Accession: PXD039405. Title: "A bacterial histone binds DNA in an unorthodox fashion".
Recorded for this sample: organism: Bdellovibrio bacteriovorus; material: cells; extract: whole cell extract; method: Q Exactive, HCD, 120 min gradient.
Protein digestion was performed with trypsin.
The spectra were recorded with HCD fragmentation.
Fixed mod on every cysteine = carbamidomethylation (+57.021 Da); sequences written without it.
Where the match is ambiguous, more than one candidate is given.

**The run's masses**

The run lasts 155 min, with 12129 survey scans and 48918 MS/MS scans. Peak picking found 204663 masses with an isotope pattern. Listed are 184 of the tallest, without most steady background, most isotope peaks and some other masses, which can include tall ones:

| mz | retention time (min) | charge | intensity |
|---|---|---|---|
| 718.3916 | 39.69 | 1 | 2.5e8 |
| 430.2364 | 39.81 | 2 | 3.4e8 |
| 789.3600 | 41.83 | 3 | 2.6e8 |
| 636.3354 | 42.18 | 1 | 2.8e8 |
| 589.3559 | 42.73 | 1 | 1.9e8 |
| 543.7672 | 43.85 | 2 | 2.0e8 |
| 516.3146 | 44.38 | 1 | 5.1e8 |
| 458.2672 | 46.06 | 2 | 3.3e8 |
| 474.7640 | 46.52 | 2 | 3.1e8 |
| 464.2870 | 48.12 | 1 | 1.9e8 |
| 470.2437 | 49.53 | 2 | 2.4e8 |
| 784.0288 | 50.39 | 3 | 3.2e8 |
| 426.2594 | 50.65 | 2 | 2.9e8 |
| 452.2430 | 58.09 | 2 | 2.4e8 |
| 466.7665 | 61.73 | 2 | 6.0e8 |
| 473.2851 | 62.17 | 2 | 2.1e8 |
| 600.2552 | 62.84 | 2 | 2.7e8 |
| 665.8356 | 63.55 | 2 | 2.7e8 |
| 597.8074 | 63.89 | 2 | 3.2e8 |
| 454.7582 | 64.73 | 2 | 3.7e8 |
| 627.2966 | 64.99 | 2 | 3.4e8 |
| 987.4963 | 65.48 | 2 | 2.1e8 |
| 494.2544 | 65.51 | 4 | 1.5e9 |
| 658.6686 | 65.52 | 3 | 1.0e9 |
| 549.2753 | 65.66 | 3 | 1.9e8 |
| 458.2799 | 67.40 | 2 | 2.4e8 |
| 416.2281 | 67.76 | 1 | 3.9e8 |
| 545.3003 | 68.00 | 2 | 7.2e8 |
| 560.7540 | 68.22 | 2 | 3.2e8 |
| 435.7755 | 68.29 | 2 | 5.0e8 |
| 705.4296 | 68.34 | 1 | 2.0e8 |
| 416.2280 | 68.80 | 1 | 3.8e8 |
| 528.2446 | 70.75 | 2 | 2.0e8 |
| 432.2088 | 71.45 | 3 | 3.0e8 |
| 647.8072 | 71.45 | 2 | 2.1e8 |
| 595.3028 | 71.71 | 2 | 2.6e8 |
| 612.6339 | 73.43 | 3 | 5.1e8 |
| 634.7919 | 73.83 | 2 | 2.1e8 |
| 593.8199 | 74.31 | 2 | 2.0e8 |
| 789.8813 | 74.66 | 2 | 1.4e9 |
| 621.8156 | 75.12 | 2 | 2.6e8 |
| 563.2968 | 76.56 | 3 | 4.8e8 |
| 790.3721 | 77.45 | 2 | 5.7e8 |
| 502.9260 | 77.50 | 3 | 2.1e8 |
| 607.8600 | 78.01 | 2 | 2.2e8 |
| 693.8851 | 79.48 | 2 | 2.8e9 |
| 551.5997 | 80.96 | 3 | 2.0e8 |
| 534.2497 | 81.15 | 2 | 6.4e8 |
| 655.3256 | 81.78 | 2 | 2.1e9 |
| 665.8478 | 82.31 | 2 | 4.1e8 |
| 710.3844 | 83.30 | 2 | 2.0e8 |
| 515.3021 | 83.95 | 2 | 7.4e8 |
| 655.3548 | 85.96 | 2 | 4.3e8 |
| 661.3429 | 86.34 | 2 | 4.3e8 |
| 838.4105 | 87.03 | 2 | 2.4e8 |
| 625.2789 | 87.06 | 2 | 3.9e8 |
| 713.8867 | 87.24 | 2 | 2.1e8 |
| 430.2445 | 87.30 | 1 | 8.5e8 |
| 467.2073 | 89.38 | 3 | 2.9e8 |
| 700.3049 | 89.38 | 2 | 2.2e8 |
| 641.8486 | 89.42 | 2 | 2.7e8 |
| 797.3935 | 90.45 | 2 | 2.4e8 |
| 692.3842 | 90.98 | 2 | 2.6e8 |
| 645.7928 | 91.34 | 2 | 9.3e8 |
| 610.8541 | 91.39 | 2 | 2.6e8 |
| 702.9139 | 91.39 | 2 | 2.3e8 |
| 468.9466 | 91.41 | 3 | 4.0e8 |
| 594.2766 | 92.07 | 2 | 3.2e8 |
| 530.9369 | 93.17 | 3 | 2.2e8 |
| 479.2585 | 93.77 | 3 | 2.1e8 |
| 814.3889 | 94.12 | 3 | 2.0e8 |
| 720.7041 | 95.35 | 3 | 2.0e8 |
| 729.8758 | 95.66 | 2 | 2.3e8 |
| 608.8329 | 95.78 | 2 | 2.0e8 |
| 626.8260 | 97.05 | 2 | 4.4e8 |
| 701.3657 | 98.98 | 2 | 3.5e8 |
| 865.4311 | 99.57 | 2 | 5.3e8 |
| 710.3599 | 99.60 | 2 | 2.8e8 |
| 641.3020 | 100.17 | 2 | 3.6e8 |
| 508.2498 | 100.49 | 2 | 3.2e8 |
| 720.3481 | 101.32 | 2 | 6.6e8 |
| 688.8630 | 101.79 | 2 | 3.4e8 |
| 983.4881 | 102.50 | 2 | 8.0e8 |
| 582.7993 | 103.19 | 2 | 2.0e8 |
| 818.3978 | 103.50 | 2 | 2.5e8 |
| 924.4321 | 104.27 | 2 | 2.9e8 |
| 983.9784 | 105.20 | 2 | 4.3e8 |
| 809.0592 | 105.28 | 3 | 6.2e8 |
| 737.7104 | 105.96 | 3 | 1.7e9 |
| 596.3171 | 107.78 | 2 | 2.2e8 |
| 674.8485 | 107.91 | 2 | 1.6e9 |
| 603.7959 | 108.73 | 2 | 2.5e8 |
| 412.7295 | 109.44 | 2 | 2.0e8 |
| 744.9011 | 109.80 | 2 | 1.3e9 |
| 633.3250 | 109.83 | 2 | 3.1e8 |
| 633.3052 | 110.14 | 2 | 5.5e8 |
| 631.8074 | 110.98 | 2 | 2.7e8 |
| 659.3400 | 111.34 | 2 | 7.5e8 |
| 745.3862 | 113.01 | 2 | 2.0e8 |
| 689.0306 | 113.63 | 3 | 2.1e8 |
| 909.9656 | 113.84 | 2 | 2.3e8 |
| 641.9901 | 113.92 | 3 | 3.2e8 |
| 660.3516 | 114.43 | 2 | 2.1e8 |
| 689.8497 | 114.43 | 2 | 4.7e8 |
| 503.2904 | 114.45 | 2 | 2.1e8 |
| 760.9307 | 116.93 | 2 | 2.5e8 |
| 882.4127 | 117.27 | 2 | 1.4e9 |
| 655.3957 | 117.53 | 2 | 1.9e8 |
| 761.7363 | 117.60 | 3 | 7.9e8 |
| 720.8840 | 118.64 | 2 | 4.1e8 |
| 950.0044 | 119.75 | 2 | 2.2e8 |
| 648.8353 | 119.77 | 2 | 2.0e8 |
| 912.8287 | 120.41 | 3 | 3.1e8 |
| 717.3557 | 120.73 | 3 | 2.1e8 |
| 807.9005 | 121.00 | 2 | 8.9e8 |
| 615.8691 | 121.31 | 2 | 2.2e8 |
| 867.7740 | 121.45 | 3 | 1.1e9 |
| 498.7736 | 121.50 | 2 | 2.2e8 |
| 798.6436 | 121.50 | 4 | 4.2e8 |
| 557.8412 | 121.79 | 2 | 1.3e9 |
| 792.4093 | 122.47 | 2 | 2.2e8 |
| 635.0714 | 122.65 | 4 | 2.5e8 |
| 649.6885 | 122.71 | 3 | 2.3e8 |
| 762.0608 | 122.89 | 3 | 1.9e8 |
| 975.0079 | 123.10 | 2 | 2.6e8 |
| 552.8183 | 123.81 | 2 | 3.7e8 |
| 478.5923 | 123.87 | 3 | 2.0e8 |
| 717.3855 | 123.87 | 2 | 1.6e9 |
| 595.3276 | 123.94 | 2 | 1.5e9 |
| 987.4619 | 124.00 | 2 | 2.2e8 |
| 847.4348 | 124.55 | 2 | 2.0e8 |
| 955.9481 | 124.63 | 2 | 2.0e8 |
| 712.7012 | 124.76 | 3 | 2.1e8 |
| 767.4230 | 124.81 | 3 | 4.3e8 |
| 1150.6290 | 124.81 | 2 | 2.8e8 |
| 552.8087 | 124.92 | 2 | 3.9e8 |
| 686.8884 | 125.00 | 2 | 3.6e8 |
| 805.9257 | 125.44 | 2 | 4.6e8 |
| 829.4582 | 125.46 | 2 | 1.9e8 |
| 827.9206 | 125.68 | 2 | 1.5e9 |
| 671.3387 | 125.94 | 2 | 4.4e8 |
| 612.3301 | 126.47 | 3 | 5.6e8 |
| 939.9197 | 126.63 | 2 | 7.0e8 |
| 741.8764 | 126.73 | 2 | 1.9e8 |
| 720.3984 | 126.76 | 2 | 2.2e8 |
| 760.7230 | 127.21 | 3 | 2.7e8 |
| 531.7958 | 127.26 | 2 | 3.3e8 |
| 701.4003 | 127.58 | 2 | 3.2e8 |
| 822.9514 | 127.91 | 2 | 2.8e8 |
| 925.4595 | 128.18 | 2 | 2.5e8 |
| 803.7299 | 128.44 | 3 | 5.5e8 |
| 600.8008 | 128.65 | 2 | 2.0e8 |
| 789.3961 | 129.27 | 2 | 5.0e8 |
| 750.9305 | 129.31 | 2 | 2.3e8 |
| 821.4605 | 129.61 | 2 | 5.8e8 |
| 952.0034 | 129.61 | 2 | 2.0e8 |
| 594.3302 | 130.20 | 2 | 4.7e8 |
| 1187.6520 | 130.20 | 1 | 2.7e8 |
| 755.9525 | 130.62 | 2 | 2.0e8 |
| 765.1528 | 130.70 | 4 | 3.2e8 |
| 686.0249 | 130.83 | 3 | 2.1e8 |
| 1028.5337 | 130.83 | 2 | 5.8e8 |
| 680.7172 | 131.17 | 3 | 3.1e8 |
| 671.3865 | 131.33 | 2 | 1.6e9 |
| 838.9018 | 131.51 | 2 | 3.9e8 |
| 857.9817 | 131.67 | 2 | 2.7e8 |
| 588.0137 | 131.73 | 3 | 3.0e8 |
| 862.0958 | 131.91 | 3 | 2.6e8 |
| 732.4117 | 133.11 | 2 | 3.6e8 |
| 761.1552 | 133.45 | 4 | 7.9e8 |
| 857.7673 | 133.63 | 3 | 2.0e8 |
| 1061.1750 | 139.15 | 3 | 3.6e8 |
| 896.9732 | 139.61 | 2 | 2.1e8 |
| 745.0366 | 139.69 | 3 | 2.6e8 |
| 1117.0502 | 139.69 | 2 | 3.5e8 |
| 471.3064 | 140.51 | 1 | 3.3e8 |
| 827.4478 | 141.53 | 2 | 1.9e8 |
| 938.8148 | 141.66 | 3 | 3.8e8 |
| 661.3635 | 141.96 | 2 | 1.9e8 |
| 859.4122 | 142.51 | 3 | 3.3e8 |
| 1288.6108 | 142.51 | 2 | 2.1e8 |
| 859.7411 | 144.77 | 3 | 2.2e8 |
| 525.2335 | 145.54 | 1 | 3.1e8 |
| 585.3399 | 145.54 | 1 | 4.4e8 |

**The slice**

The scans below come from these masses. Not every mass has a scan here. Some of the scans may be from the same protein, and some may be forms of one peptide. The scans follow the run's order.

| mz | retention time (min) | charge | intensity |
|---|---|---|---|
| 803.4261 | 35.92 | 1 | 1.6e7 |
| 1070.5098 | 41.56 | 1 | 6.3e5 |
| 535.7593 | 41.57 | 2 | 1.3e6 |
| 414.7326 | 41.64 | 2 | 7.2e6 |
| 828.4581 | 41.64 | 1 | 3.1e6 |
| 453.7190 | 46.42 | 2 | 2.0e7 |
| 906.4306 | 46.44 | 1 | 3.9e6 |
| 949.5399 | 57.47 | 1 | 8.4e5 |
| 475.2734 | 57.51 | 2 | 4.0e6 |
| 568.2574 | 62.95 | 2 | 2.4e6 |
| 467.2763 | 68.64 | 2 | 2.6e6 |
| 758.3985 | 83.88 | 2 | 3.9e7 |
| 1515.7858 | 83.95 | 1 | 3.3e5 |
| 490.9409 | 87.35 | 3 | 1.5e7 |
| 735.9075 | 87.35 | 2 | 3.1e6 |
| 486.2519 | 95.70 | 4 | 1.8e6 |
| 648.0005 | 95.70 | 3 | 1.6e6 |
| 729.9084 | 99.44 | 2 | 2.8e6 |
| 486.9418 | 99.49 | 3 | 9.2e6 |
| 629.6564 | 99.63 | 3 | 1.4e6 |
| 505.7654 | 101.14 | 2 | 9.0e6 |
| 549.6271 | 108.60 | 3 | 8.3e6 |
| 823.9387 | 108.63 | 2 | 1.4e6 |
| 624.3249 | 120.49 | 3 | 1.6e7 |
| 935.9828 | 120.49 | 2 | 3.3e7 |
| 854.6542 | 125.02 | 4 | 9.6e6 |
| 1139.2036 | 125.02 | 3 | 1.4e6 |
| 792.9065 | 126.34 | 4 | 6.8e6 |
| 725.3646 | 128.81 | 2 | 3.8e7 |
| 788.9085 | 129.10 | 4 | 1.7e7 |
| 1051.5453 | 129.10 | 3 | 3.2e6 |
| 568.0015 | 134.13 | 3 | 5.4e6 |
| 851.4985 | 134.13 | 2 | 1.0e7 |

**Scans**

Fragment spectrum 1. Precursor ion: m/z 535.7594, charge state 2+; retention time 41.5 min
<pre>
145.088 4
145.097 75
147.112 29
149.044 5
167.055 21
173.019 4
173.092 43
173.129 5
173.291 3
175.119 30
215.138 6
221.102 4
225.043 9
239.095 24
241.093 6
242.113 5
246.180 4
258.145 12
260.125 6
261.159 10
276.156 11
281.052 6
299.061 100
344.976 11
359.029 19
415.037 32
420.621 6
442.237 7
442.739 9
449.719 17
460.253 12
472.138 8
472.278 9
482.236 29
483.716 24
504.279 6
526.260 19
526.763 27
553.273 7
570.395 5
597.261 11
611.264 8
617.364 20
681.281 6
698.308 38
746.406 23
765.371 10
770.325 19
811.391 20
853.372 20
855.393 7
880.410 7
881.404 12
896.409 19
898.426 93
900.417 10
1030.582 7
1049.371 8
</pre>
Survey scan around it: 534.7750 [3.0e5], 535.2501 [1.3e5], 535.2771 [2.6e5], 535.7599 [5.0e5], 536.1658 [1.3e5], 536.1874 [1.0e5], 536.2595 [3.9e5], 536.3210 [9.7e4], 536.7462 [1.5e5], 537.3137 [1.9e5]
Best candidate: TASLTDAGNAK with a sodium ion in place of a proton (+21.982 Da); the site is not settled
Estimated probability: 0.90
Peak annotations: y1 +K 147.112 | y5 460.253 | y6 +D[Cation:Na] 597.261 | y7 +T 698.308 | y8 +L 811.391 | y9 +S 898.426 | y9 2+ 449.719 | b2 +TA 173.092 | b3 +S 260.125 | b6 +LTD[Cation:Na] 611.264 | b9 +AGN 853.372 | y7-NH3 681.281 | y9-H2O 880.410 | y9-NH3 881.404 | b3-H2O 242.113 | a2 145.097 | parent-H2O 2+ 526.763 | internal LT 215.138

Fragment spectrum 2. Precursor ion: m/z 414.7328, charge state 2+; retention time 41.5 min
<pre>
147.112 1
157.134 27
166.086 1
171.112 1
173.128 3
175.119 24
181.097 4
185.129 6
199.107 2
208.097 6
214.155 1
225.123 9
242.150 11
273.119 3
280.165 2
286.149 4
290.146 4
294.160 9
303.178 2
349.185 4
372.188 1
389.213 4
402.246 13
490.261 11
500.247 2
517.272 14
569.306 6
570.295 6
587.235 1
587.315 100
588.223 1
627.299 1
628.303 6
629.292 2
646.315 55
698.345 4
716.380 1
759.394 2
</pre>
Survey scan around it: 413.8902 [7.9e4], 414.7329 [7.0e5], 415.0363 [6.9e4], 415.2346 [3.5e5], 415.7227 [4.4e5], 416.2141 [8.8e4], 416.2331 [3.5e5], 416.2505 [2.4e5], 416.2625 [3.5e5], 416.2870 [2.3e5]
Best candidate: IQPTVDR
Estimated probability: 0.99
Peak annotations: y1 +R 175.119 | y2 +D 290.146 | y3 +V 389.213 | y4 +T 490.261 | y5 +P 587.315 | y5 2+ 294.160 | b2 +IQ 242.150 | y2-NH3 273.119 | y3-NH3 372.188 | y5-H2O 569.306 | y6-NH3 698.345 | y6-H2O 2+ 349.185 | b2-NH3 225.123 | a2 214.155 | internal PT-CO 171.112 | internal PT-H2O 181.097 | internal PT 199.107

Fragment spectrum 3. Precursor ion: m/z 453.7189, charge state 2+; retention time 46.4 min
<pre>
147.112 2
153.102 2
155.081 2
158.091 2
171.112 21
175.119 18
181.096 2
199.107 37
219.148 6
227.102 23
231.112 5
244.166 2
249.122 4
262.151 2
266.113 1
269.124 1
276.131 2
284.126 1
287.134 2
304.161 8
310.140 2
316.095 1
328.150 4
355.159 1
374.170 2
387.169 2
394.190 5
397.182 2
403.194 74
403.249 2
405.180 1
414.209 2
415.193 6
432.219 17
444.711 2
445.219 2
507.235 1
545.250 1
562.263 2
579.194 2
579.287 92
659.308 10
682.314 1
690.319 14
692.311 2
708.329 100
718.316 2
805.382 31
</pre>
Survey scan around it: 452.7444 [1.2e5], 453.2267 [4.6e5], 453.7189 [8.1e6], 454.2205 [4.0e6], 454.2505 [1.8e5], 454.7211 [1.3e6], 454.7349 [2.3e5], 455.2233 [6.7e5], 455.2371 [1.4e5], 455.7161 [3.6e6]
Best candidate: TPEFQER
Estimated probability: 0.99
Peak annotations: y1 +R 175.119 | y2 +E 304.161 | y3 +Q 432.219 | y4 +F 579.287 | y5 +E 708.329 | y6 +P 805.382 | y6 2+ 403.194 | b2 +TP 199.107 | b3 +E 328.150 | y1-NH3 158.091 | y2-NH3 287.134 | y3-H2O 414.209 | y3-NH3 415.193 | y4-NH3 562.263 | y5-H2O 690.319 | y6-H2O 2+ 394.190 | b2-H2O 181.096 | b3-H2O 310.140 | a2 171.112 | parent-H2O 2+ 444.711 | internal PE 227.102 | internal FQ 276.131 | internal PEF 374.170

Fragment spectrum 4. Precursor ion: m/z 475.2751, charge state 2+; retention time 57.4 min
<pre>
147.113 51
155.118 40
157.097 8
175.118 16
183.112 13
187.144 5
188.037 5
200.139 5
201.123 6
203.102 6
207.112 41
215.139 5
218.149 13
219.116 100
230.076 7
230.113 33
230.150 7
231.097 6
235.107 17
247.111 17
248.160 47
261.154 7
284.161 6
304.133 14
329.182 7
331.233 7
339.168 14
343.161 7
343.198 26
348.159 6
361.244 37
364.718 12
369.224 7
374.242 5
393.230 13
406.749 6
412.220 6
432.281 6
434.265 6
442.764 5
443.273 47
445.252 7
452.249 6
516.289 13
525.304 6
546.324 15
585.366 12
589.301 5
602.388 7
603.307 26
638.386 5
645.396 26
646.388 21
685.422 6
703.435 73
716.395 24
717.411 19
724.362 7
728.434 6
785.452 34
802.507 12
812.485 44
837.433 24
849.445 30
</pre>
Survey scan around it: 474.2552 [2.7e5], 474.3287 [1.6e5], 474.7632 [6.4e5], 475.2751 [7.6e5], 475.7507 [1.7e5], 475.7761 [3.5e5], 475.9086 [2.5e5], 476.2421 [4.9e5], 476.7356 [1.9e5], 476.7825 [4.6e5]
Best candidate: M[Oxidation]VTQILTK
Estimated probability: 0.99
Peak annotations: y1 +K 147.113 | y2 +T 248.160 | y3 +L 361.244 | y5 +QI 602.388 | y6 +T 703.435 | y7 +V 802.507 | b2 +M[Oxidation]V 247.111 | b3 +T 348.159 | b5 +QI 589.301 | y2-H2O 230.150 | y5-NH3 585.366 | y6-H2O 685.422 | b2-CH4SO 183.112 | b3-CH4SO 284.161 | b4-CH4SO 412.220 | b5-CH4SO 525.304 | b6-CH4SO 638.386 | a2 219.116 | parent-CH4SO 2+ 443.273 | internal VTQ 329.182 | internal TQI 343.198

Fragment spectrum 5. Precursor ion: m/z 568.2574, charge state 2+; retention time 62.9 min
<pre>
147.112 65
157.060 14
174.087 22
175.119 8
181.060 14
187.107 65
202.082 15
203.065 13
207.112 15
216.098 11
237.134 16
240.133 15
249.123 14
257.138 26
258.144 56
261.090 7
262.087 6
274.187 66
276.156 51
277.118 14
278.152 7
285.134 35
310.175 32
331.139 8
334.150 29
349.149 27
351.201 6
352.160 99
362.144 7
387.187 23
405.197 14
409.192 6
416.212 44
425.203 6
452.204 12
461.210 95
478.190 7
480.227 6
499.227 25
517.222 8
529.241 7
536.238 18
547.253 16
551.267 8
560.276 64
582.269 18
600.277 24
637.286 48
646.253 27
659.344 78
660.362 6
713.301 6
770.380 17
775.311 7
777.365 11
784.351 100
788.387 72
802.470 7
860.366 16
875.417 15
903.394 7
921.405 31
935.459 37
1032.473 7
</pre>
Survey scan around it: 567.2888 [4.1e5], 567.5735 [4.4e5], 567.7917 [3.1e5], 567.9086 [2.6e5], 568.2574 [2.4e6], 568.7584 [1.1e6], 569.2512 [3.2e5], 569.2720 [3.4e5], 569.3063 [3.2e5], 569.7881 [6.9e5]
Best candidate: DVHFTMEEK
Estimated probability: 0.99
Peak annotations: y1 +K 147.112 | y2 +E 276.156 | y3 +E 405.197 | y4 +M 536.238 | y5 +T 637.286 | y6 +F 784.351 | y7 +H 921.405 | y7 2+ 461.210 | b3 +DVH 352.160 | b4 +F 499.227 | b5 +T 600.277 | b7 +ME 860.366 | y2-H2O 258.144 | y3-H2O 387.187 | y7-H2O 903.394 | y7-H2O 2+ 452.204 | b3-H2O 334.150 | b5-H2O 582.269 | b6-H2O 713.301 | a2 187.107 | internal VH 237.134 | internal FT 249.123 | internal HF-CO 257.138 | internal ME 261.090 | internal HF 285.134 | internal HFTM 517.222

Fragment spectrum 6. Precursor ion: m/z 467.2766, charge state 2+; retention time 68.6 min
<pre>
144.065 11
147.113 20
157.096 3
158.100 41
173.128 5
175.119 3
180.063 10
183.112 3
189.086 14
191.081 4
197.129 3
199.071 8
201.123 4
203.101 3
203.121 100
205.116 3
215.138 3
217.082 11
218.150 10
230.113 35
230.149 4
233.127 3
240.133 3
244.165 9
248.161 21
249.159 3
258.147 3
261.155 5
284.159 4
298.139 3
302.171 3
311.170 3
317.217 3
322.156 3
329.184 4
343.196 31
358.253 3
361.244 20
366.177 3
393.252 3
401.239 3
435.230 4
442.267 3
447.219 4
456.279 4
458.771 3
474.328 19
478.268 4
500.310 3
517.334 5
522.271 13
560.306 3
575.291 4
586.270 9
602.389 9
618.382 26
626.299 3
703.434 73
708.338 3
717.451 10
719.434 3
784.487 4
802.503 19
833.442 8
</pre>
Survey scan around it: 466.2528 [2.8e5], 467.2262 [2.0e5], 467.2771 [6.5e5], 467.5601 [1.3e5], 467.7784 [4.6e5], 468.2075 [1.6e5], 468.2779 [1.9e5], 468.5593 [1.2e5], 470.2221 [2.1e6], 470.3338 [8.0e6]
Relative to scan 4, the neutral mass is about 16.00 Da lighter. Recurring here: that scan's y1, y2, y3, y5, y6 and y7.
Best candidate: MVTQILTK
Estimated probability: 0.99
Peak annotations: y1 +K 147.113 | y2 +T 248.161 | y3 +L 361.244 | y4 +I 474.328 | y5 +Q 602.389 | y6 +T 703.434 | y7 +V 802.503 | y2-H2O 230.149 | y7-H2O 784.487 | a2 203.121 | internal VT-CO 173.128 | internal VT-H2O 183.112 | internal LT-H2O 197.129 | internal VT 201.123 | internal LT 215.138 | internal TQ 230.113 | internal VTQ-H2O 311.170 | internal VTQ 329.184 | internal TQI 343.196 | internal VTQI 442.267 | internal TQIL 456.279
Another precursor seems to contribute: DTVTSIVAK, charge 2, m/z 467.27; its peaks: b2 217.082 | y2 218.150 | y3 317.217 | y5 517.334 | y6 618.382 | y7 717.451

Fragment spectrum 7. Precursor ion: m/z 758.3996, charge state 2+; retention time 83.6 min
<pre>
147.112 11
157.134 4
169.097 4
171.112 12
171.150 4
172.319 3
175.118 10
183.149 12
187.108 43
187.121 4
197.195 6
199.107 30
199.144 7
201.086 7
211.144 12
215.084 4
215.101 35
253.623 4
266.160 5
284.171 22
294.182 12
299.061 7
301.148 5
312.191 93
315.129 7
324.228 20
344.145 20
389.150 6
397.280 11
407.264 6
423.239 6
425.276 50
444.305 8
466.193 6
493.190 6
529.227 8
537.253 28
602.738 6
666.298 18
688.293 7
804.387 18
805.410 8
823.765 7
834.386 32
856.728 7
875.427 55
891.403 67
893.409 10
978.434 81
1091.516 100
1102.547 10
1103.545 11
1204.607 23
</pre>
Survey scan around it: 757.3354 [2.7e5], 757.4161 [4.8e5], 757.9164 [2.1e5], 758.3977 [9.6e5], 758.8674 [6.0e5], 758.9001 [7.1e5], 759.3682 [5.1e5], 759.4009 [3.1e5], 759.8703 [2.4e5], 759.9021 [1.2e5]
Best candidate: TPLIISGPAESSTDK
Estimated probability: 0.99
Peak annotations: y1 +K 147.112 | y5 537.253 | y6 +E 666.298 | y8 +PA 834.386 | y9 +G 891.403 | y10 +S 978.434 | y11 +I 1091.516 | y12 +I 1204.607 | b2 +TP 199.107 | b3 +L 312.191 | b4 +I 425.276 | b3-H2O 294.182 | b4-H2O 407.264 | a2 171.112 | a4 397.280 | internal PA 169.097 | internal PL-CO 183.149 | internal AE 201.086 | internal PL 211.144 | internal PLI 324.228
Another precursor seems to contribute: DVEANIAEYEVHK, charge 2, m/z 758.87; its peaks: b2 215.101 | y2 284.171 | b3 344.145 | b5 529.227 | y6 804.387 | y7 875.427 | y9 1102.547

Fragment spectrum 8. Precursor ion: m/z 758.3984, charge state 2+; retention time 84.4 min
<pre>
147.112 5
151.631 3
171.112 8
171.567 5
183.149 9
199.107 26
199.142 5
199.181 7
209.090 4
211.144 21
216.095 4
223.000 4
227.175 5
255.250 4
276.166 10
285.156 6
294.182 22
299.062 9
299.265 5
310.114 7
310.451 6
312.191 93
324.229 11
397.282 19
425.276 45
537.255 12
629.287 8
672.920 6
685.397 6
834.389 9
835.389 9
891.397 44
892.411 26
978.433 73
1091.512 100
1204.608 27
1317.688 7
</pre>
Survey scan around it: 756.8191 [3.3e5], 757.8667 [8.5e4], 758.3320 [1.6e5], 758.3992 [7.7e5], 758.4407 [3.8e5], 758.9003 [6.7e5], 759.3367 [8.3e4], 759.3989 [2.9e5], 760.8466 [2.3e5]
Same precursor as scan 7. Recurring here: that scan's b4, y1, y5, y8, y9, y10, y11 and y12.
Best candidate: TPLIISGPAESSTDK
Estimated probability: 0.99
Peak annotations: y1 +K 147.112 | y5 537.255 | y8 +PAE 834.389 | y9 +G 891.397 | y10 +S 978.433 | y11 +I 1091.512 | y12 +I 1204.608 | y13 +L 1317.688 | b2 +TP 199.107 | b3 +L 312.191 | b4 +I 425.276 | b3-H2O 294.182 | a2 171.112 | a4 397.282 | internal PL-CO 183.149 | internal LI-CO 199.181 | internal PL 211.144 | internal LI 227.175 | internal PLI 324.229 | y8 M+1 835.389

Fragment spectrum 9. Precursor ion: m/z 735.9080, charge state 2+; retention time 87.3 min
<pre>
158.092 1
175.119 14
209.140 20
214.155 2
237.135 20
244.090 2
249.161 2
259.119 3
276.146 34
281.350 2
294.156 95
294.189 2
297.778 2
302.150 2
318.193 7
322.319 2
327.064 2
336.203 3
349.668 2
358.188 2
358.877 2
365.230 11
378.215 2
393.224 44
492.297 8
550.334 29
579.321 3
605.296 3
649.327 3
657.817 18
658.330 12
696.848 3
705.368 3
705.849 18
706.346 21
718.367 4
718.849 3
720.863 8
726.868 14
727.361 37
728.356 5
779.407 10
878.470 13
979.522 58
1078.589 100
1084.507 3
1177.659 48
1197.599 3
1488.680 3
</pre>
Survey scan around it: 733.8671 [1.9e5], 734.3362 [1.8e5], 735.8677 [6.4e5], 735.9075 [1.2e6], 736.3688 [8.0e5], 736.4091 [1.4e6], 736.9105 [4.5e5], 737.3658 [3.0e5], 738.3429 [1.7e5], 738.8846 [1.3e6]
Best candidate: GVHVVTVNDYLVR
Estimated probability: 0.99
Peak annotations: y1 +R 175.119 | y4 +YLV 550.334 | y6 +ND 779.407 | y7 +V 878.470 | y8 +T 979.522 | y9 +V 1078.589 | y10 +V 1177.659 | b3 +GVH 294.156 | b4 +V 393.224 | b5 +V 492.297 | y1-NH3 158.092 | b3-H2O 276.146 | a4 365.230 | internal VH-CO 209.140 | internal VH 237.135 | internal VHV 336.203

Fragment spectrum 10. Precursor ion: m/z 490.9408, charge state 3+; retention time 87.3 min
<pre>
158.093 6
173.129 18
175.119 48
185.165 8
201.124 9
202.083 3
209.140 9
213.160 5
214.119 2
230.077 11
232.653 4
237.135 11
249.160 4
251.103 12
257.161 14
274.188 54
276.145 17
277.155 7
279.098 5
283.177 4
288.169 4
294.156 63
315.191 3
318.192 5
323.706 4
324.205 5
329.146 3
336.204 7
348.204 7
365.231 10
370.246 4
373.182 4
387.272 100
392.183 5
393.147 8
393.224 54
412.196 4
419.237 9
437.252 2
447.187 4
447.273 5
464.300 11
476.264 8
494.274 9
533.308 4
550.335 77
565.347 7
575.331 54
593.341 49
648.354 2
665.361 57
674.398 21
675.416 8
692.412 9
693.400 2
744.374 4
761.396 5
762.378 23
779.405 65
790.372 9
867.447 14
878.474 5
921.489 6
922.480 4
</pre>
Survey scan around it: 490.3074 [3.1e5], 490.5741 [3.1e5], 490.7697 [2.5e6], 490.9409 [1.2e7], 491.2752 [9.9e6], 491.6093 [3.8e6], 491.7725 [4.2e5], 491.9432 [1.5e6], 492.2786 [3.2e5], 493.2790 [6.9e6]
The same neutral mass as scan 9, at another charge and at about the same time. Shared peaks include that scan's b3, b4, y1, y4, y6 and y7.
Best candidate: GVHVVTVNDYLVR
Estimated probability: 0.98
Peak annotations: y1 +R 175.119 | y2 +V 274.188 | y3 +L 387.272 | y4 +Y 550.335 | y5 +D 665.361 | y6 +N 779.405 | y7 +V 878.474 | b3 +GVH 294.156 | b4 +V 393.224 | b6 +VT 593.341 | b7 +V 692.412 | y1-NH3 158.093 | y2-NH3 257.161 | y3-NH3 370.246 | y4-NH3 533.308 | y6-H2O 761.396 | y6-NH3 762.378 | b3-H2O 276.145 | b6-H2O 575.331 | b6-H2O 2+ 288.169 | b7-H2O 674.398 | a4 365.231 | a6 565.347 | internal VT-CO 173.129 | internal LV-CO 185.165 | internal VT 201.124 | internal ND-CO 202.083 | internal VH-CO 209.140 | internal LV 213.160 | internal VN 214.119 | internal ND 230.077 | internal VH 237.135 | internal YL-CO 249.160 | internal DY-CO 251.103 | internal YL 277.155 | internal DY 279.098 | internal VND 329.146 | internal VHV 336.204 | internal DYL 392.183 | internal HVVT 437.252

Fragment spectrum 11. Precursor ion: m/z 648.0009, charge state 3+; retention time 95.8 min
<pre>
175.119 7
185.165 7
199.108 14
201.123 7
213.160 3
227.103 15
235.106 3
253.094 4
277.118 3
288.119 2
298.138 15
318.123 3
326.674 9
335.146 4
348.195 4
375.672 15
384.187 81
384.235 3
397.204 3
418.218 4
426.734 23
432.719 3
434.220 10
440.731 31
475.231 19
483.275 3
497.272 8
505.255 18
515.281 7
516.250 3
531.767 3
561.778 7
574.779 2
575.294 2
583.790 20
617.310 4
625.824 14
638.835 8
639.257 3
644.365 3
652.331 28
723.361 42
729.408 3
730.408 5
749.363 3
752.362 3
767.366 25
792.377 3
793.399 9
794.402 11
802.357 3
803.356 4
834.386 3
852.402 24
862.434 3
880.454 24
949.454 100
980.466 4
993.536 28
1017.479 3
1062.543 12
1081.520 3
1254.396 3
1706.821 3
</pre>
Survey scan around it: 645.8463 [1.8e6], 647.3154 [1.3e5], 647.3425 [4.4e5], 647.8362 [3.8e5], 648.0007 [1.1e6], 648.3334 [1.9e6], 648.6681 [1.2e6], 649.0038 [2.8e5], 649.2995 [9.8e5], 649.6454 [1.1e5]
Best candidate: KGETVHDILPEAFAVCR
Estimated probability: 0.99
Peak annotations: y1 +R 175.119 | y2 +C 335.146 | y3 +V 434.220 | y4 +A 505.255 | y6 +AF 723.361 | y7 +E 852.402 | y8 +P 949.454 | y8 2+ 475.231 | y9 +L 1062.543 | b5 515.281 | b6 2+ +H 326.674 | b7 +D 767.366 | b7 2+ 384.187 | b8 +I 880.454 | b8 2+ 440.731 | b9 +L 993.536 | b9 2+ 497.272 | y2-NH3 318.123 | y7-H2O 834.386 | b3-NH3 298.138 | b7-H2O 749.363 | b7-NH3 2+ 375.672 | b8-H2O 862.434 | internal PE-CO 199.108 | internal TV 201.123 | internal PE 227.103 | internal HD 253.094 | internal GET 288.119

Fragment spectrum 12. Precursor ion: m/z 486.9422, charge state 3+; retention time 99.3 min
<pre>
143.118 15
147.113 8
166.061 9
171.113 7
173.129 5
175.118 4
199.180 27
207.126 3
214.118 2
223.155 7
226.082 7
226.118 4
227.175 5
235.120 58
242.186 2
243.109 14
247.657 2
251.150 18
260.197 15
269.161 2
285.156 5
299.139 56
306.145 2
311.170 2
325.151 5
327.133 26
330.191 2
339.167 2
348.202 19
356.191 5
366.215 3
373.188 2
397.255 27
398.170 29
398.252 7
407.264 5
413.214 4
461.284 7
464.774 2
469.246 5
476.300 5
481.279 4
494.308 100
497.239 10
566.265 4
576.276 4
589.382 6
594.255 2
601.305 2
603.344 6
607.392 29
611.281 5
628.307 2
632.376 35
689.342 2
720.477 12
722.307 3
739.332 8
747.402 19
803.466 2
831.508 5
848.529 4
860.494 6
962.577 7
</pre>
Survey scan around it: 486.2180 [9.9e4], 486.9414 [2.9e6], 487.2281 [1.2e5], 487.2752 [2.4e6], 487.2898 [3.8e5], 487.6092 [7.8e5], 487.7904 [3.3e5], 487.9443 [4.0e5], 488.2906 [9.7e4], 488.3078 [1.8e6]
Best candidate: YYAVNQIIPHLK
Estimated probability: 0.99
Peak annotations: y1 +K 147.113 | y2 +L 260.197 | y3 +H 397.255 | y4 +P 494.308 | y4 2+ 247.657 | y5 +I 607.392 | y6 +I 720.477 | y7 +Q 848.529 | y8 +N 962.577 | b2 +YY 327.133 | b3 +A 398.170 | b4 +V 497.239 | b5 +N 611.281 | y2-H2O 242.186 | y4-H2O 476.300 | y7-NH3 831.508 | b5-NH3 594.255 | b6-NH3 722.307 | a2 299.139 | a4 469.246 | internal AV-CO 143.118 | internal AV 171.113 | internal II-CO 199.180 | internal PH-CO 207.126 | internal VN 214.118 | internal HL-CO 223.155 | internal II 227.175 | internal PH 235.120 | internal NQ 243.109 | internal HL 251.150 | internal AVN 285.156 | internal IPH 348.202 | internal NQI 356.191 | internal AVNQ 413.214 | internal IIPH 461.284

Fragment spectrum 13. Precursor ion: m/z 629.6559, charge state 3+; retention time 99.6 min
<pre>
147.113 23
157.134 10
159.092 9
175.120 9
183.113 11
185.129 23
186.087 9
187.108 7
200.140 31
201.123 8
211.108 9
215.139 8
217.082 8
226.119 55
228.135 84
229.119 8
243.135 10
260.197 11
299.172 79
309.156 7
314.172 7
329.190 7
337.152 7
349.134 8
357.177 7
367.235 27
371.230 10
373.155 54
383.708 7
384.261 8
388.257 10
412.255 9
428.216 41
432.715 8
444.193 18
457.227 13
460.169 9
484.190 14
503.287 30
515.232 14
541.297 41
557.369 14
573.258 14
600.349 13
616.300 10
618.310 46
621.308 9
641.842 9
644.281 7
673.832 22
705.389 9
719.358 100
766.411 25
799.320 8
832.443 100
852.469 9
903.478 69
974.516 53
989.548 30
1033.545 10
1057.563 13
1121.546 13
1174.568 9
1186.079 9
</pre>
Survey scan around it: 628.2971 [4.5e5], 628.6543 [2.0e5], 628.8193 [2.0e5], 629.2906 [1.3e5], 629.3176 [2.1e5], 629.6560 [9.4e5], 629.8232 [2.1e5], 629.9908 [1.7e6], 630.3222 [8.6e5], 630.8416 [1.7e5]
Best candidate: INALEPQM[Oxidation]AALTDDQLK
Estimated probability: 0.99
Peak annotations: y1 +K 147.113 | y2 +L 260.197 | y3 +Q 388.257 | y4 +D 503.287 | y5 +D 618.310 | y6 +T 719.358 | y7 +L 832.443 | y8 +A 903.478 | y9 +A 974.516 | y10 +M[Oxidation] 1121.546 | y12 2+ +PQ 673.832 | b2 +IN 228.135 | b3 +A 299.172 | b4 +L 412.255 | b5 +E 541.297 | b7 +PQ 766.411 | y3-NH3 371.230 | y11-H2O 2+ 616.300 | b2-NH3 211.108 | a2 200.140 | a4 384.261 | internal AL-CO 157.134 | internal AL 185.129 | internal NA 186.087 | internal LT 215.139 | internal TD 217.082 | internal PQ 226.119 | internal LE 243.135 | internal ALE 314.172 | internal DQL 357.177 | internal PQM[Oxidation] 373.155 | internal NALE 428.216 | internal PQM[Oxidation]A 444.193 | internal TDDQ 460.169 | internal PQM[Oxidation]AA 515.232

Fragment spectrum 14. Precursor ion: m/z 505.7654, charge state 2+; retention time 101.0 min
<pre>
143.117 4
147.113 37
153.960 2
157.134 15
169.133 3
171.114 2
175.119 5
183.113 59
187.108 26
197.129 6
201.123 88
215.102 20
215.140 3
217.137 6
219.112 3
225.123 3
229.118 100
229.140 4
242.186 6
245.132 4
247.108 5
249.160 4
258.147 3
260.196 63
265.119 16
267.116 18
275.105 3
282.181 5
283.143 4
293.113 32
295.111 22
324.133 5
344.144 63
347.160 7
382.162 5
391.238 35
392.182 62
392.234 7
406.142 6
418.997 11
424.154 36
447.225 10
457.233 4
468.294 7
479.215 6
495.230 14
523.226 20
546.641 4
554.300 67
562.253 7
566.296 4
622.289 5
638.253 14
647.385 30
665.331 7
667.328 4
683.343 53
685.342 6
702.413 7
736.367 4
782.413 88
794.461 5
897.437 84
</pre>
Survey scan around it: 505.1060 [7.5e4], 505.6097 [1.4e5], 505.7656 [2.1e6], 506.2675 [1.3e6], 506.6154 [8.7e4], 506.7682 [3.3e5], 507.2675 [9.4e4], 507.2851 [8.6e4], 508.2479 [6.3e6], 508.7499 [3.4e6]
Best candidate: LDVEYMIK
Estimated probability: 0.99
Peak annotations: y1 +K 147.113 | y2 +I 260.196 | y3 +M 391.238 | y4 +Y 554.300 | y5 +E 683.343 | y6 +V 782.413 | y7 +D 897.437 | b2 +LD 229.118 | b4 +VE 457.233 | y2-H2O 242.186 | y5-H2O 665.331 | a2 201.123 | internal DV-CO 187.108 | internal DV 215.102 | internal MI-CO 217.137 | internal MI 245.132 | internal EY-CO 265.119 | internal YM-CO 267.116 | internal EY-H2O 275.105 | internal EY 293.113 | internal YM 295.111 | internal DVE 344.144 | internal VEY 392.182 | internal EYM-H2O 406.142 | internal EYM 424.154

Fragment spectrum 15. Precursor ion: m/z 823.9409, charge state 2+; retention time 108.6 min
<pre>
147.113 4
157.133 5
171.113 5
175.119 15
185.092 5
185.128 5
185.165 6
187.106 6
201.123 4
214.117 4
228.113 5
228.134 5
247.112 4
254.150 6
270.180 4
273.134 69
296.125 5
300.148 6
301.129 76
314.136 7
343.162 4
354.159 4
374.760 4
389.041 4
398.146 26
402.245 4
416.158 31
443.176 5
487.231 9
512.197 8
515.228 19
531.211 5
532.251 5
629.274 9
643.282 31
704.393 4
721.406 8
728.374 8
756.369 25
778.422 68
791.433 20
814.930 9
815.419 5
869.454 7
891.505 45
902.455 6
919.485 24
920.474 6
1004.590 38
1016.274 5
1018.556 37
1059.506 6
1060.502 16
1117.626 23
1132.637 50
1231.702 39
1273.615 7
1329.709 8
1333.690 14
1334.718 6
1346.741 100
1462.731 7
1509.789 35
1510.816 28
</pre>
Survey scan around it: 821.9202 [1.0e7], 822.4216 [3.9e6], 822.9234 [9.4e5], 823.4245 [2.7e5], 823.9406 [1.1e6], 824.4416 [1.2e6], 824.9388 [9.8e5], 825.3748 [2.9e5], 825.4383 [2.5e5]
Best candidate: HYDVQLIGGYVLNR
Estimated probability: 0.90
Peak annotations: y1 +R 175.119 | y3 +LN 402.245 | y6 +GYV 721.406 | y7 +G 778.422 | y8 +I 891.505 | y9 +L 1004.590 | y10 +Q 1132.637 | y11 +V 1231.702 | y12 +D 1346.741 | y13 +Y 1509.789 | b2 +HY 301.129 | b3 +D 416.158 | b4 +V 515.228 | b5 +Q 643.282 | b6 +L 756.369 | b7 +I 869.454 | y12-NH3 1329.709 | b3-H2O 398.146 | b13-NH3 2+ 728.374 | a2 273.134 | a4 487.231 | parent-H2O 2+ 814.930 | parent-NH3 2+ 815.419 | internal IG 171.113 | internal VQ 228.134 | internal DVQ 343.162

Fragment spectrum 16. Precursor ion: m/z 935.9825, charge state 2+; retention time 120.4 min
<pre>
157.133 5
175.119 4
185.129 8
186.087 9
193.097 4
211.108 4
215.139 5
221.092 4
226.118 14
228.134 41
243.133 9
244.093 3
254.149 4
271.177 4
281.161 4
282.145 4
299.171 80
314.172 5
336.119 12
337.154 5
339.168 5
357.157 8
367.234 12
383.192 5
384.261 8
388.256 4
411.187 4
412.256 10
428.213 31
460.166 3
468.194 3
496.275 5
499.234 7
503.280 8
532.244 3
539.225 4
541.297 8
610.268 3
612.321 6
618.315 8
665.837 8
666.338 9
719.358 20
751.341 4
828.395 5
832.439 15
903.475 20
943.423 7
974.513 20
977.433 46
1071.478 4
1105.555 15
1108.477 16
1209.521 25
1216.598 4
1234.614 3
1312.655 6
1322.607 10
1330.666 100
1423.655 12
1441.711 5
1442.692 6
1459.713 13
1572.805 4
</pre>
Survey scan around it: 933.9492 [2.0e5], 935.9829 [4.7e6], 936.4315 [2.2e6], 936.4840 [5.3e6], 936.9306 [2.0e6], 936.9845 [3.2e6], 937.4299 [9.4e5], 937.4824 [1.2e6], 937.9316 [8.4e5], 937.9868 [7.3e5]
Relative to scan 13, the neutral mass is about 16.00 Da lighter. The peaks in common include scan 13's b5, y3, y4, y5, y6, y7, y8 and y9. Shifted by that mass, divided by the ion's charge: that scan's y10 to 1105.555, y12 2+ to 665.837.
Best candidate: INALEPQMAALTDDQLK
Estimated probability: 0.99
Peak annotations: y3 +QLK 388.256 | y4 +D 503.280 | y5 +D 618.315 | y6 +T 719.358 | y7 +L 832.439 | y8 +A 903.475 | y9 +A 974.513 | y10 +M 1105.555 | y12 +PQ 1330.666 | y12 2+ 665.837 | y13 +E 1459.713 | y14 +L 1572.805 | b2 +IN 228.134 | b3 +A 299.171 | b4 +L 412.256 | b5 +E 541.297 | y11-NH3 1216.598 | y12-H2O 1312.655 | y13-H2O 1441.711 | y13-NH3 1442.692 | b2-NH3 211.108 | b3-H2O 281.161 | b3-NH3 282.145 | a3 271.177 | a4 384.261 | internal AL-CO 157.133 | internal AL 185.129 | internal NA 186.087 | internal LT 215.139 | internal PQ 226.118 | internal LE 243.133 | internal DQ 244.093 | internal ALE 314.172 | internal PQM 357.157 | internal NALE 428.213 | internal TDDQ 460.166 | internal PQMAA 499.234 | internal PQMAAL 612.321 | y12 2+ M+1 666.338
Another precursor seems to contribute: GYDITLTMPETMSQER, charge 2, m/z 936.43; its peaks: y1 175.119 | b2 221.092 | b3 336.119 | y6 751.341 | y8 977.433 | y9 1108.477 | y10 1209.521 | y11 1322.607 | y12 1423.655

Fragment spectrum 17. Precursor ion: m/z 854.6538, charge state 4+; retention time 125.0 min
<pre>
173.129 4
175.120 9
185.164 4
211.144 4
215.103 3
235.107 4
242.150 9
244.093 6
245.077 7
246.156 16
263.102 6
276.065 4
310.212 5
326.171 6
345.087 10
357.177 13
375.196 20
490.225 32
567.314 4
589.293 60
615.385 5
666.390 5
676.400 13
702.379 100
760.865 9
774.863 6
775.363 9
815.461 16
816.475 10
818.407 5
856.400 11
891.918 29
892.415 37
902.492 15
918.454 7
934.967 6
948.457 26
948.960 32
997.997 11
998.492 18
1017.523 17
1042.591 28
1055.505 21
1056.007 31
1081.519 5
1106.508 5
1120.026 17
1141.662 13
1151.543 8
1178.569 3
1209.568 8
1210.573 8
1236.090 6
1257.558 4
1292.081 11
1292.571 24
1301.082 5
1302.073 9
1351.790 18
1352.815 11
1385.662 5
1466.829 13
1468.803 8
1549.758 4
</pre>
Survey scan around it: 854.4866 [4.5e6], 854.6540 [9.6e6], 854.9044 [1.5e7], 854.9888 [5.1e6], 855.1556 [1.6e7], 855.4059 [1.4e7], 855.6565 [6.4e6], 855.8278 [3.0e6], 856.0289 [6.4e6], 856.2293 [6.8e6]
Best candidate: FDLNDYVQRPHYYAIVDECDSILVDEAR
Estimated probability: 0.99
Peak annotations: y1 +R 175.120 | y2 +A 246.156 | y3 +E 375.196 | y5 +VD 589.293 | y6 +L 702.379 | y7 +I 815.461 | y8 +S 902.492 | y9 +D 1017.523 | b2 +FD 263.102 | b4 +LN 490.225 | b9 1151.543 | b11 +PH 1385.662 | b12 2+ +Y 774.863 | b13 2+ +Y 856.400 | b14 2+ +A 891.918 | b15 2+ +I 948.457 | b16 2+ +V 997.997 | b17 2+ +D 1055.505 | b18 2+ +E 1120.026 | b20 2+ +CD 1257.558 | b21 2+ +S 1301.082 | b21-H2O 2+ 1292.081 | b21-NH3 2+ 1292.571 | a2 235.107 | internal VD 215.103 | internal DE 245.077 | internal CD 276.065 | b12 2+ M+1 775.363 | b14 2+ M+1 892.415 | b15 2+ M+1 948.960 | b16 2+ M+1 998.492 | b17 2+ M+1 1056.007

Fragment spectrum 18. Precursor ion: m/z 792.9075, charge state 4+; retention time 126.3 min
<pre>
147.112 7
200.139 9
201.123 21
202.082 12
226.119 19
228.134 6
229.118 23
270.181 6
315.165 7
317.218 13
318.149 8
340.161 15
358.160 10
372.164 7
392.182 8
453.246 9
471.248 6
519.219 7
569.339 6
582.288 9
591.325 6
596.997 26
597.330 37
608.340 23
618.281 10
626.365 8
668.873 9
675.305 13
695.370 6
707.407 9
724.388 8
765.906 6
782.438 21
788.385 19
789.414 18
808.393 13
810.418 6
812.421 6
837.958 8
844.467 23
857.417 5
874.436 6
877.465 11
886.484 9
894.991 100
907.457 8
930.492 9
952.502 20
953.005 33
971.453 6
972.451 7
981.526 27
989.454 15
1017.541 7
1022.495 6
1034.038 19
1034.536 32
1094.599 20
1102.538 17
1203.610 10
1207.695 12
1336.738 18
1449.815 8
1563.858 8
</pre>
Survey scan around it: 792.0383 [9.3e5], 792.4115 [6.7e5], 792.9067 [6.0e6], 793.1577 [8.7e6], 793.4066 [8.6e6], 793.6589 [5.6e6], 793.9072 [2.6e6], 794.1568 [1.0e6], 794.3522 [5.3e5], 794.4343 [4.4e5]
Best candidate: VEELM[Oxidation]GLSNLYDPQNIEILHHVYQGLK
Estimated probability: 0.99
Peak annotations: y1 +K 147.112 | y3 +GL 317.218 | y5 +YQ 608.340 | y6 +V 707.407 | y7 +H 844.467 | y8 +H 981.526 | y10 +IL 1207.695 | y11 +E 1336.738 | y11 2+ 668.873 | y12 +I 1449.815 | y13 +N 1563.858 | y13 2+ 782.438 | y15 2+ +PQ 894.991 | y15 3+ 596.997 | y16 2+ +D 952.502 | y17 2+ +Y 1034.038 | b2 +VE 229.118 | b3 +E 358.160 | b4 +L 471.248 | b5 +M[Oxidation] 618.281 | b6 +G 675.305 | b7 +L 788.385 | b9 +SN 989.454 | b10 +L 1102.538 | y14-NH3 2+ 837.958 | y15-NH3 2+ 886.484 | b7-CH4SO 724.388 | b9-H2O 971.453 | a2 201.123 | internal NL-CO 200.139 | internal SN 202.082 | internal PQ 226.119 | internal NL 228.134 | internal LSN 315.165 | internal LM[Oxidation]G 318.149 | internal PQN 340.161 | internal LYD 392.182 | internal PQNI 453.246 | internal PQNIE 582.288 | internal PQNIEI 695.370 | y15 3+ M+1 597.330 | y16 2+ M+1 953.005 | b9-H2O M+1 972.451 | y17 2+ M+1 1034.536
Another precursor seems to contribute: VGLLDADIYGPSIPR, charge 2, m/z 793.43; its peaks: b3 270.181 | y5 569.339 | y6 626.365 | y9 1017.541

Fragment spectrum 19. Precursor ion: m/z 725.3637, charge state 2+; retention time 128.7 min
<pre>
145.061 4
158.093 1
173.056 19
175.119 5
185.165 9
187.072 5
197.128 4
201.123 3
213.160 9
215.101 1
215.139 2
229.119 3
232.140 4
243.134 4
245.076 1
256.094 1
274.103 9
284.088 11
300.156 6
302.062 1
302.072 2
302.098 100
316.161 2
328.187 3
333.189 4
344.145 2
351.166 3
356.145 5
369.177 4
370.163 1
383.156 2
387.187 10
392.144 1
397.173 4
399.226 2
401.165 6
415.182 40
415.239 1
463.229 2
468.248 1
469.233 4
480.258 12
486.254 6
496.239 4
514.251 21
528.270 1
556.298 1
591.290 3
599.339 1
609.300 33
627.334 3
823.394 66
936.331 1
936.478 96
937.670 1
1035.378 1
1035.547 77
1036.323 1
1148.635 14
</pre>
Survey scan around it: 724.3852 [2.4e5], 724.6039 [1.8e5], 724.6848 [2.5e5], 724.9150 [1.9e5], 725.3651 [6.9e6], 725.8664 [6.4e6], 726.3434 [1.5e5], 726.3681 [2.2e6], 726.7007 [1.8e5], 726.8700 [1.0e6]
Best candidate: DGEIVIVDEFTGR
Estimated probability: 0.99
Peak annotations: y1 +R 175.119 | y2 +G 232.140 | y3 +T 333.189 | y4 +F 480.258 | y5 +E 609.300 | y7 +VD 823.394 | y8 +I 936.478 | y9 +V 1035.547 | y10 +I 1148.635 | b2 +DG 173.056 | b3 +E 302.098 | b4 +I 415.182 | b5 +V 514.251 | b6 +I 627.334 | y1-NH3 158.093 | y3-NH3 316.161 | y4-NH3 463.229 | y5-H2O 591.290 | b3-H2O 284.088 | b4-H2O 397.173 | b5-H2O 496.239 | a2 145.061 | a3 274.103 | a4 387.187 | a5 486.254 | a6 599.339 | internal IV-CO 185.165 | internal GE 187.072 | internal IV 213.160 | internal VD 215.101 | internal EI-CO 215.139 | internal EI 243.134 | internal DE 245.076 | internal GEI 300.156 | internal IVD 328.187 | internal VDE 344.145 | internal DEF 392.144 | internal GEIV 399.226

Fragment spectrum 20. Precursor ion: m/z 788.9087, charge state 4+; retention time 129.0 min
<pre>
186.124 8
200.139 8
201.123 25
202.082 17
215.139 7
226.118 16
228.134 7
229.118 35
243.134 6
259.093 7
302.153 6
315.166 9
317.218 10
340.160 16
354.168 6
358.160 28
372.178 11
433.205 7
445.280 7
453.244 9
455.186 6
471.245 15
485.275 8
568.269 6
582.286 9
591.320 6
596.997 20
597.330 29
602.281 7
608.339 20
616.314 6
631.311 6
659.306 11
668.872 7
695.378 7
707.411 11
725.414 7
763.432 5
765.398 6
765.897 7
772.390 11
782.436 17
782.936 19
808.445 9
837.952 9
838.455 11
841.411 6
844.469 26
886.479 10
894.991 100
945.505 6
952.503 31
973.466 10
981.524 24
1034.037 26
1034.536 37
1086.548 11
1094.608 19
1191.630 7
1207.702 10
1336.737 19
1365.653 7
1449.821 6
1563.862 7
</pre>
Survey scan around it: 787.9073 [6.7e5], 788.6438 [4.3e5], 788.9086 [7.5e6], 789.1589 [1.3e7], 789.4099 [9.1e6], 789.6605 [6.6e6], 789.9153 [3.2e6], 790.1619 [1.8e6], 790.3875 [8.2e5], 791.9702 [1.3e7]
Against scan 18, this peptide measures about 16.00 Da lighter. The peaks in common include that scan's y11 2+, y12, y13, y13 2+, y15 2+, y15 3+, y16 2+ and y17 2+. Moved by the same mass: scan 18's b5 to 602.281, b6 to 659.306, b7 to 772.390, b9 to 973.466, b10 to 1086.548.
Best candidate: VEELMGLSNLYDPQNIEILHHVYQGLK
Estimated probability: 0.99
Peak annotations: y3 +GLK 317.218 | y4 +Q 445.280 | y5 +Y 608.339 | y6 +V 707.411 | y7 +H 844.469 | y8 +H 981.524 | y9 +L 1094.608 | y10 +I 1207.702 | y11 +E 1336.737 | y11 2+ 668.872 | y12 +I 1449.821 | y12 2+ 725.414 | y13 +N 1563.862 | y13 2+ 782.436 | y15 2+ +PQ 894.991 | y15 3+ 596.997 | y16 2+ +D 952.503 | y17 2+ +Y 1034.037 | y19 3+ +NL 765.398 | b2 +VE 229.118 | b3 +E 358.160 | b4 +L 471.245 | b5 +M 602.281 | b6 +G 659.306 | b7 +L 772.390 | b9 +SN 973.466 | b10 +L 1086.548 | y14-NH3 2+ 837.952 | y15-NH3 2+ 886.479 | b8-H2O 841.411 | a2 201.123 | a6 631.311 | internal NL-CO 200.139 | internal SN 202.082 | internal EL-CO 215.139 | internal PQ 226.118 | internal NL 228.134 | internal EL 243.134 | internal EE 259.093 | internal LMG 302.153 | internal LSN 315.166 | internal PQN 340.160 | internal EEL-H2O 354.168 | internal EEL 372.178 | internal PQNI 453.244 | internal DPQN 455.186 | internal PQNIE 582.286 | y15 3+ M+1 597.330 | y13 2+ M+1 782.936 | y14-NH3 2+ M+1 838.455 | y17 2+ M+1 1034.536

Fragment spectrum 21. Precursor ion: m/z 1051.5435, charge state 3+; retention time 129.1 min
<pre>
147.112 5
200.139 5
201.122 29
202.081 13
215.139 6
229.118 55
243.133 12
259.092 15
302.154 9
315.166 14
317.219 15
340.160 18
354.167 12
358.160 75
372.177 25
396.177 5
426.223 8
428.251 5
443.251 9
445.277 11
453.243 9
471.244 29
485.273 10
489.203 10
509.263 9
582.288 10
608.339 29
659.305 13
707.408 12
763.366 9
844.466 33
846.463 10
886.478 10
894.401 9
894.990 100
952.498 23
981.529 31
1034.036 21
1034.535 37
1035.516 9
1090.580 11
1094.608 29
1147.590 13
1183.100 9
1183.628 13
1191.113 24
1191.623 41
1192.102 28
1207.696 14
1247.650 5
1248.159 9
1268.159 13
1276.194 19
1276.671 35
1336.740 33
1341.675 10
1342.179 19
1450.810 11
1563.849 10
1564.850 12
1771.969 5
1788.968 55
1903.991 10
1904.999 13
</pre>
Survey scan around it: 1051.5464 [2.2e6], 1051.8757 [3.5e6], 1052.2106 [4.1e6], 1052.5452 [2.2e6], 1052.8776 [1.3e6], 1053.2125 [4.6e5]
The same neutral mass as scan 20, in a different charge state and at about the same time. Shared peaks include scan 20's y8, y9, y10, y11, y13, y15 2+, y16 2+ and y17 2+.
Best candidate: VEELMGLSNLYDPQNIEILHHVYQGLK
Estimated probability: 0.99
Peak annotations: y1 +K 147.112 | y3 +GL 317.219 | y4 +Q 445.277 | y5 +Y 608.339 | y6 +V 707.408 | y7 +H 844.466 | y8 +H 981.529 | y9 +L 1094.608 | y10 +I 1207.696 | y11 +E 1336.740 | y13 +NI 1563.849 | y14 2+ +Q 846.463 | y15 +P 1788.968 | y15 2+ 894.990 | y16 +D 1903.991 | y16 2+ 952.498 | y17 2+ +Y 1034.036 | y18 2+ +L 1090.580 | y19 2+ +N 1147.590 | y20 2+ +S 1191.113 | y21 2+ +L 1247.650 | y23 2+ +MG 1341.675 | b2 +VE 229.118 | b3 +E 358.160 | b4 +L 471.244 | b6 +MG 659.305 | y4-NH3 428.251 | y15-NH3 2+ 886.478 | a2 201.122 | a4 443.251 | internal SN 202.081 | internal EL-CO 215.139 | internal EL 243.133 | internal EE 259.092 | internal LMG 302.154 | internal LSN 315.166 | internal PQN 340.160 | internal EEL-H2O 354.167 | internal EEL 372.177 | internal PQNI 453.243 | internal PQNIE 582.288 | y17 2+ M+1 1034.535 | y20 2+ M+1 1191.623 | y21 2+ M+1 1248.159 | y23 2+ M+1 1342.179 | y13 M+1 1564.850 | y16 M+1 1904.999

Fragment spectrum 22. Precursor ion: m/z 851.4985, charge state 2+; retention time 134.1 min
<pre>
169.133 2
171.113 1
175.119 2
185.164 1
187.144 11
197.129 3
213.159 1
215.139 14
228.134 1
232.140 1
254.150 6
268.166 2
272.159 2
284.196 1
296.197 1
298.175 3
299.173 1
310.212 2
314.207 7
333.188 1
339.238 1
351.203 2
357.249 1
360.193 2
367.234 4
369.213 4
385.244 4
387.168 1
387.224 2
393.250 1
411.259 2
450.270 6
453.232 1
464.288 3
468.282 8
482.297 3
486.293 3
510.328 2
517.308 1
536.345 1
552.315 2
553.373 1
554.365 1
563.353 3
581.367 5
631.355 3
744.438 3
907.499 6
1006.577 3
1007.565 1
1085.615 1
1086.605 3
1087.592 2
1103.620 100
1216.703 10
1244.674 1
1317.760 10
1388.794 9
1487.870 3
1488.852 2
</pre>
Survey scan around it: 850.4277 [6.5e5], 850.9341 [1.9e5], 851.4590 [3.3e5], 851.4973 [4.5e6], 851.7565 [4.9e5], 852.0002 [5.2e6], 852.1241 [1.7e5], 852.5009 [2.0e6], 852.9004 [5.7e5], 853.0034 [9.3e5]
Best candidate: TLVATLPVYLNALTGR
Estimated probability: 0.99
Peak annotations: y1 +R 175.119 | y2 +G 232.140 | y3 +T 333.188 | y5 +AL 517.308 | y6 +N 631.355 | y7 +L 744.438 | y8 +Y 907.499 | y9 +V 1006.577 | y10 +P 1103.620 | y10 2+ 552.315 | y11 +L 1216.703 | y12 +T 1317.760 | y13 +A 1388.794 | y14 +V 1487.870 | b2 +TL 215.139 | b3 +V 314.207 | b4 +A 385.244 | b5 +T 486.293 | y10-H2O 1085.615 | y10-NH3 1086.605 | b2-H2O 197.129 | b3-H2O 296.197 | b4-H2O 367.234 | b5-H2O 468.282 | b6-H2O 581.367 | a2 187.144 | a4 357.249 | internal VA 171.113 | internal LV-CO 185.164 | internal LV 213.159 | internal LN 228.134 | internal VAT-H2O 254.150 | internal VAT 272.159 | internal LVA 284.196 | internal LNA 299.173 | internal LPV 310.212 | internal PVY 360.193 | internal TLPV 411.259

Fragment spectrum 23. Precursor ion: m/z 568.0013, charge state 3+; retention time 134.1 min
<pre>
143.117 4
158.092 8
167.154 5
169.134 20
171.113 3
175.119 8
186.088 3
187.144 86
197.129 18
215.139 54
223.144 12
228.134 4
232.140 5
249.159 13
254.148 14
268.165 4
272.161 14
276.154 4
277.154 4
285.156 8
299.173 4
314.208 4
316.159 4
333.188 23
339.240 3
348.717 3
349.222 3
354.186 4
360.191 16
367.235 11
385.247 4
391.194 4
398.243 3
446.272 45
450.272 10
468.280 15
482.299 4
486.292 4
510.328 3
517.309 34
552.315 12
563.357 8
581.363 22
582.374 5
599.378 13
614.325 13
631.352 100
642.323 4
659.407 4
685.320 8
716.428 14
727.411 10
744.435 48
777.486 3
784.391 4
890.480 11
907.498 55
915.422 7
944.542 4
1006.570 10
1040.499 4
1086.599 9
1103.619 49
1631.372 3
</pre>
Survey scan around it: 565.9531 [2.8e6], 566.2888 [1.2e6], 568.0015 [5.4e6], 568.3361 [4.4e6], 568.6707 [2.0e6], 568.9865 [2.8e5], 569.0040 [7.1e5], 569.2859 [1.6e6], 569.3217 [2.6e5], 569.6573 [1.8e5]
Same neutral mass as scan 22, at another charge and at about the same time. Shared peaks include scan 22's y3, y5, y6, y7, y8, y9, y10 and y10 2+.
Best candidate: TLVATLPVYLNALTGR
Estimated probability: 0.99
Peak annotations: y1 +R 175.119 | y2 +G 232.140 | y3 +T 333.188 | y4 +L 446.272 | y5 +A 517.309 | y6 +N 631.352 | y7 +L 744.435 | y8 +Y 907.498 | y9 +V 1006.570 | y10 +P 1103.619 | y10 2+ 552.315 | b2 +TL 215.139 | b3 +V 314.208 | b4 +A 385.247 | b5 +T 486.292 | b6 +L 599.378 | y1-NH3 158.092 | y3-NH3 316.159 | y6-NH3 614.325 | y7-NH3 727.411 | y8-NH3 890.480 | y10-NH3 1086.599 | b2-H2O 197.129 | b4-H2O 367.235 | b5-H2O 468.280 | b6-H2O 581.363 | b8-H2O 777.486 | a2 187.144 | internal VA-CO 143.117 | internal VA 171.113 | internal NA 186.088 | internal LN 228.134 | internal YL-CO 249.159 | internal VAT-H2O 254.148 | internal VAT 272.161 | internal YL 277.154 | internal LNA 299.173 | internal PVY 360.191 | internal YLN 391.194

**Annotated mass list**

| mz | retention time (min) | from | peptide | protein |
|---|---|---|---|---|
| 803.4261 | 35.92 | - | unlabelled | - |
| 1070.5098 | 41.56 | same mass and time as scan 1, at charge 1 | TASLTDAGNAK plus a sodium ion in place of a proton (+21.982 Da), site not determined | secA |
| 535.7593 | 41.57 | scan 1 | TASLTDAGNAK and a sodium ion in place of a proton (+21.982 Da), position not fixed by the fragments | secA |
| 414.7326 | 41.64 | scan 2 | IQPTVDR | secA |
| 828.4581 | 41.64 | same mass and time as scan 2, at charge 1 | IQPTVDR | secA |
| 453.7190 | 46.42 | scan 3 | TPEFQER | secA |
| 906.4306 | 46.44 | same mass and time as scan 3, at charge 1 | TPEFQER | secA |
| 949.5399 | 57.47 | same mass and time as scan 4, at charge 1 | M[Oxidation]VTQILTK | secA |
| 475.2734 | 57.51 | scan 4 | M[Oxidation]VTQILTK | secA |
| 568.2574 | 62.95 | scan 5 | DVHFTMEEK | secA |
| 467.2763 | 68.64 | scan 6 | MVTQILTK | secA |
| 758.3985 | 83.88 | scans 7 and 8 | TPLIISGPAESSTDK | secA |
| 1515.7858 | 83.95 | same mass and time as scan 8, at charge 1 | TPLIISGPAESSTDK | secA |
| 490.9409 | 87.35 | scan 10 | GVHVVTVNDYLVR | secA |
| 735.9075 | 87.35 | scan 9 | GVHVVTVNDYLVR | secA |
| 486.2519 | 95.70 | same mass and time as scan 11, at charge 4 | KGETVHDILPEAFAVCR | secA |
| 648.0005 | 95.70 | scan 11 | KGETVHDILPEAFAVCR | secA |
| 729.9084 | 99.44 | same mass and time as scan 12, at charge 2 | YYAVNQIIPHLK | secA |
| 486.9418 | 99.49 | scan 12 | YYAVNQIIPHLK | secA |
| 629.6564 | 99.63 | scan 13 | INALEPQM[Oxidation]AALTDDQLK | secA |
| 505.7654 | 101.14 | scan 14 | LDVEYMIK | secA |
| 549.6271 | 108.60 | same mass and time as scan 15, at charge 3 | HYDVQLIGGYVLNR | secA |
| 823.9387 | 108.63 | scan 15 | HYDVQLIGGYVLNR | secA |
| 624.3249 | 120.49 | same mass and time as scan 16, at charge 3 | INALEPQMAALTDDQLK | secA |
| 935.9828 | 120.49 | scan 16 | INALEPQMAALTDDQLK | secA |
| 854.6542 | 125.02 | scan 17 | FDLNDYVQRPHYYAIVDECDSILVDEAR | secA |
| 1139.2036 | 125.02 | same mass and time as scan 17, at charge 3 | FDLNDYVQRPHYYAIVDECDSILVDEAR | secA |
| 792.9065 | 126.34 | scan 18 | VEELM[Oxidation]GLSNLYDPQNIEILHHVYQGLK | secA |
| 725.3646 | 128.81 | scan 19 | DGEIVIVDEFTGR | secA |
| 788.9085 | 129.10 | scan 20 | VEELMGLSNLYDPQNIEILHHVYQGLK | secA |
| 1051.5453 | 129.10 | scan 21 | VEELMGLSNLYDPQNIEILHHVYQGLK | secA |
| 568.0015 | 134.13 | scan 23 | TLVATLPVYLNALTGR | secA |
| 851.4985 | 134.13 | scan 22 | TLVATLPVYLNALTGR | secA |

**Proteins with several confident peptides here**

- Scans 1, 2, 3, 4, 5, 6, 7, 8, 9, 10, 11, 12, 13, 14, 15, 16, 17, 18, 19, 20, 21, 22 and 23: 16 peptides of Protein translocase subunit SecA (secA, Q6MR29). These scans cover residues 1-8, 21-44, 47-53, 56-72, 83-96, 109-137, 193-247, 249-257, 260-297 and 304-324 of its 889 residues.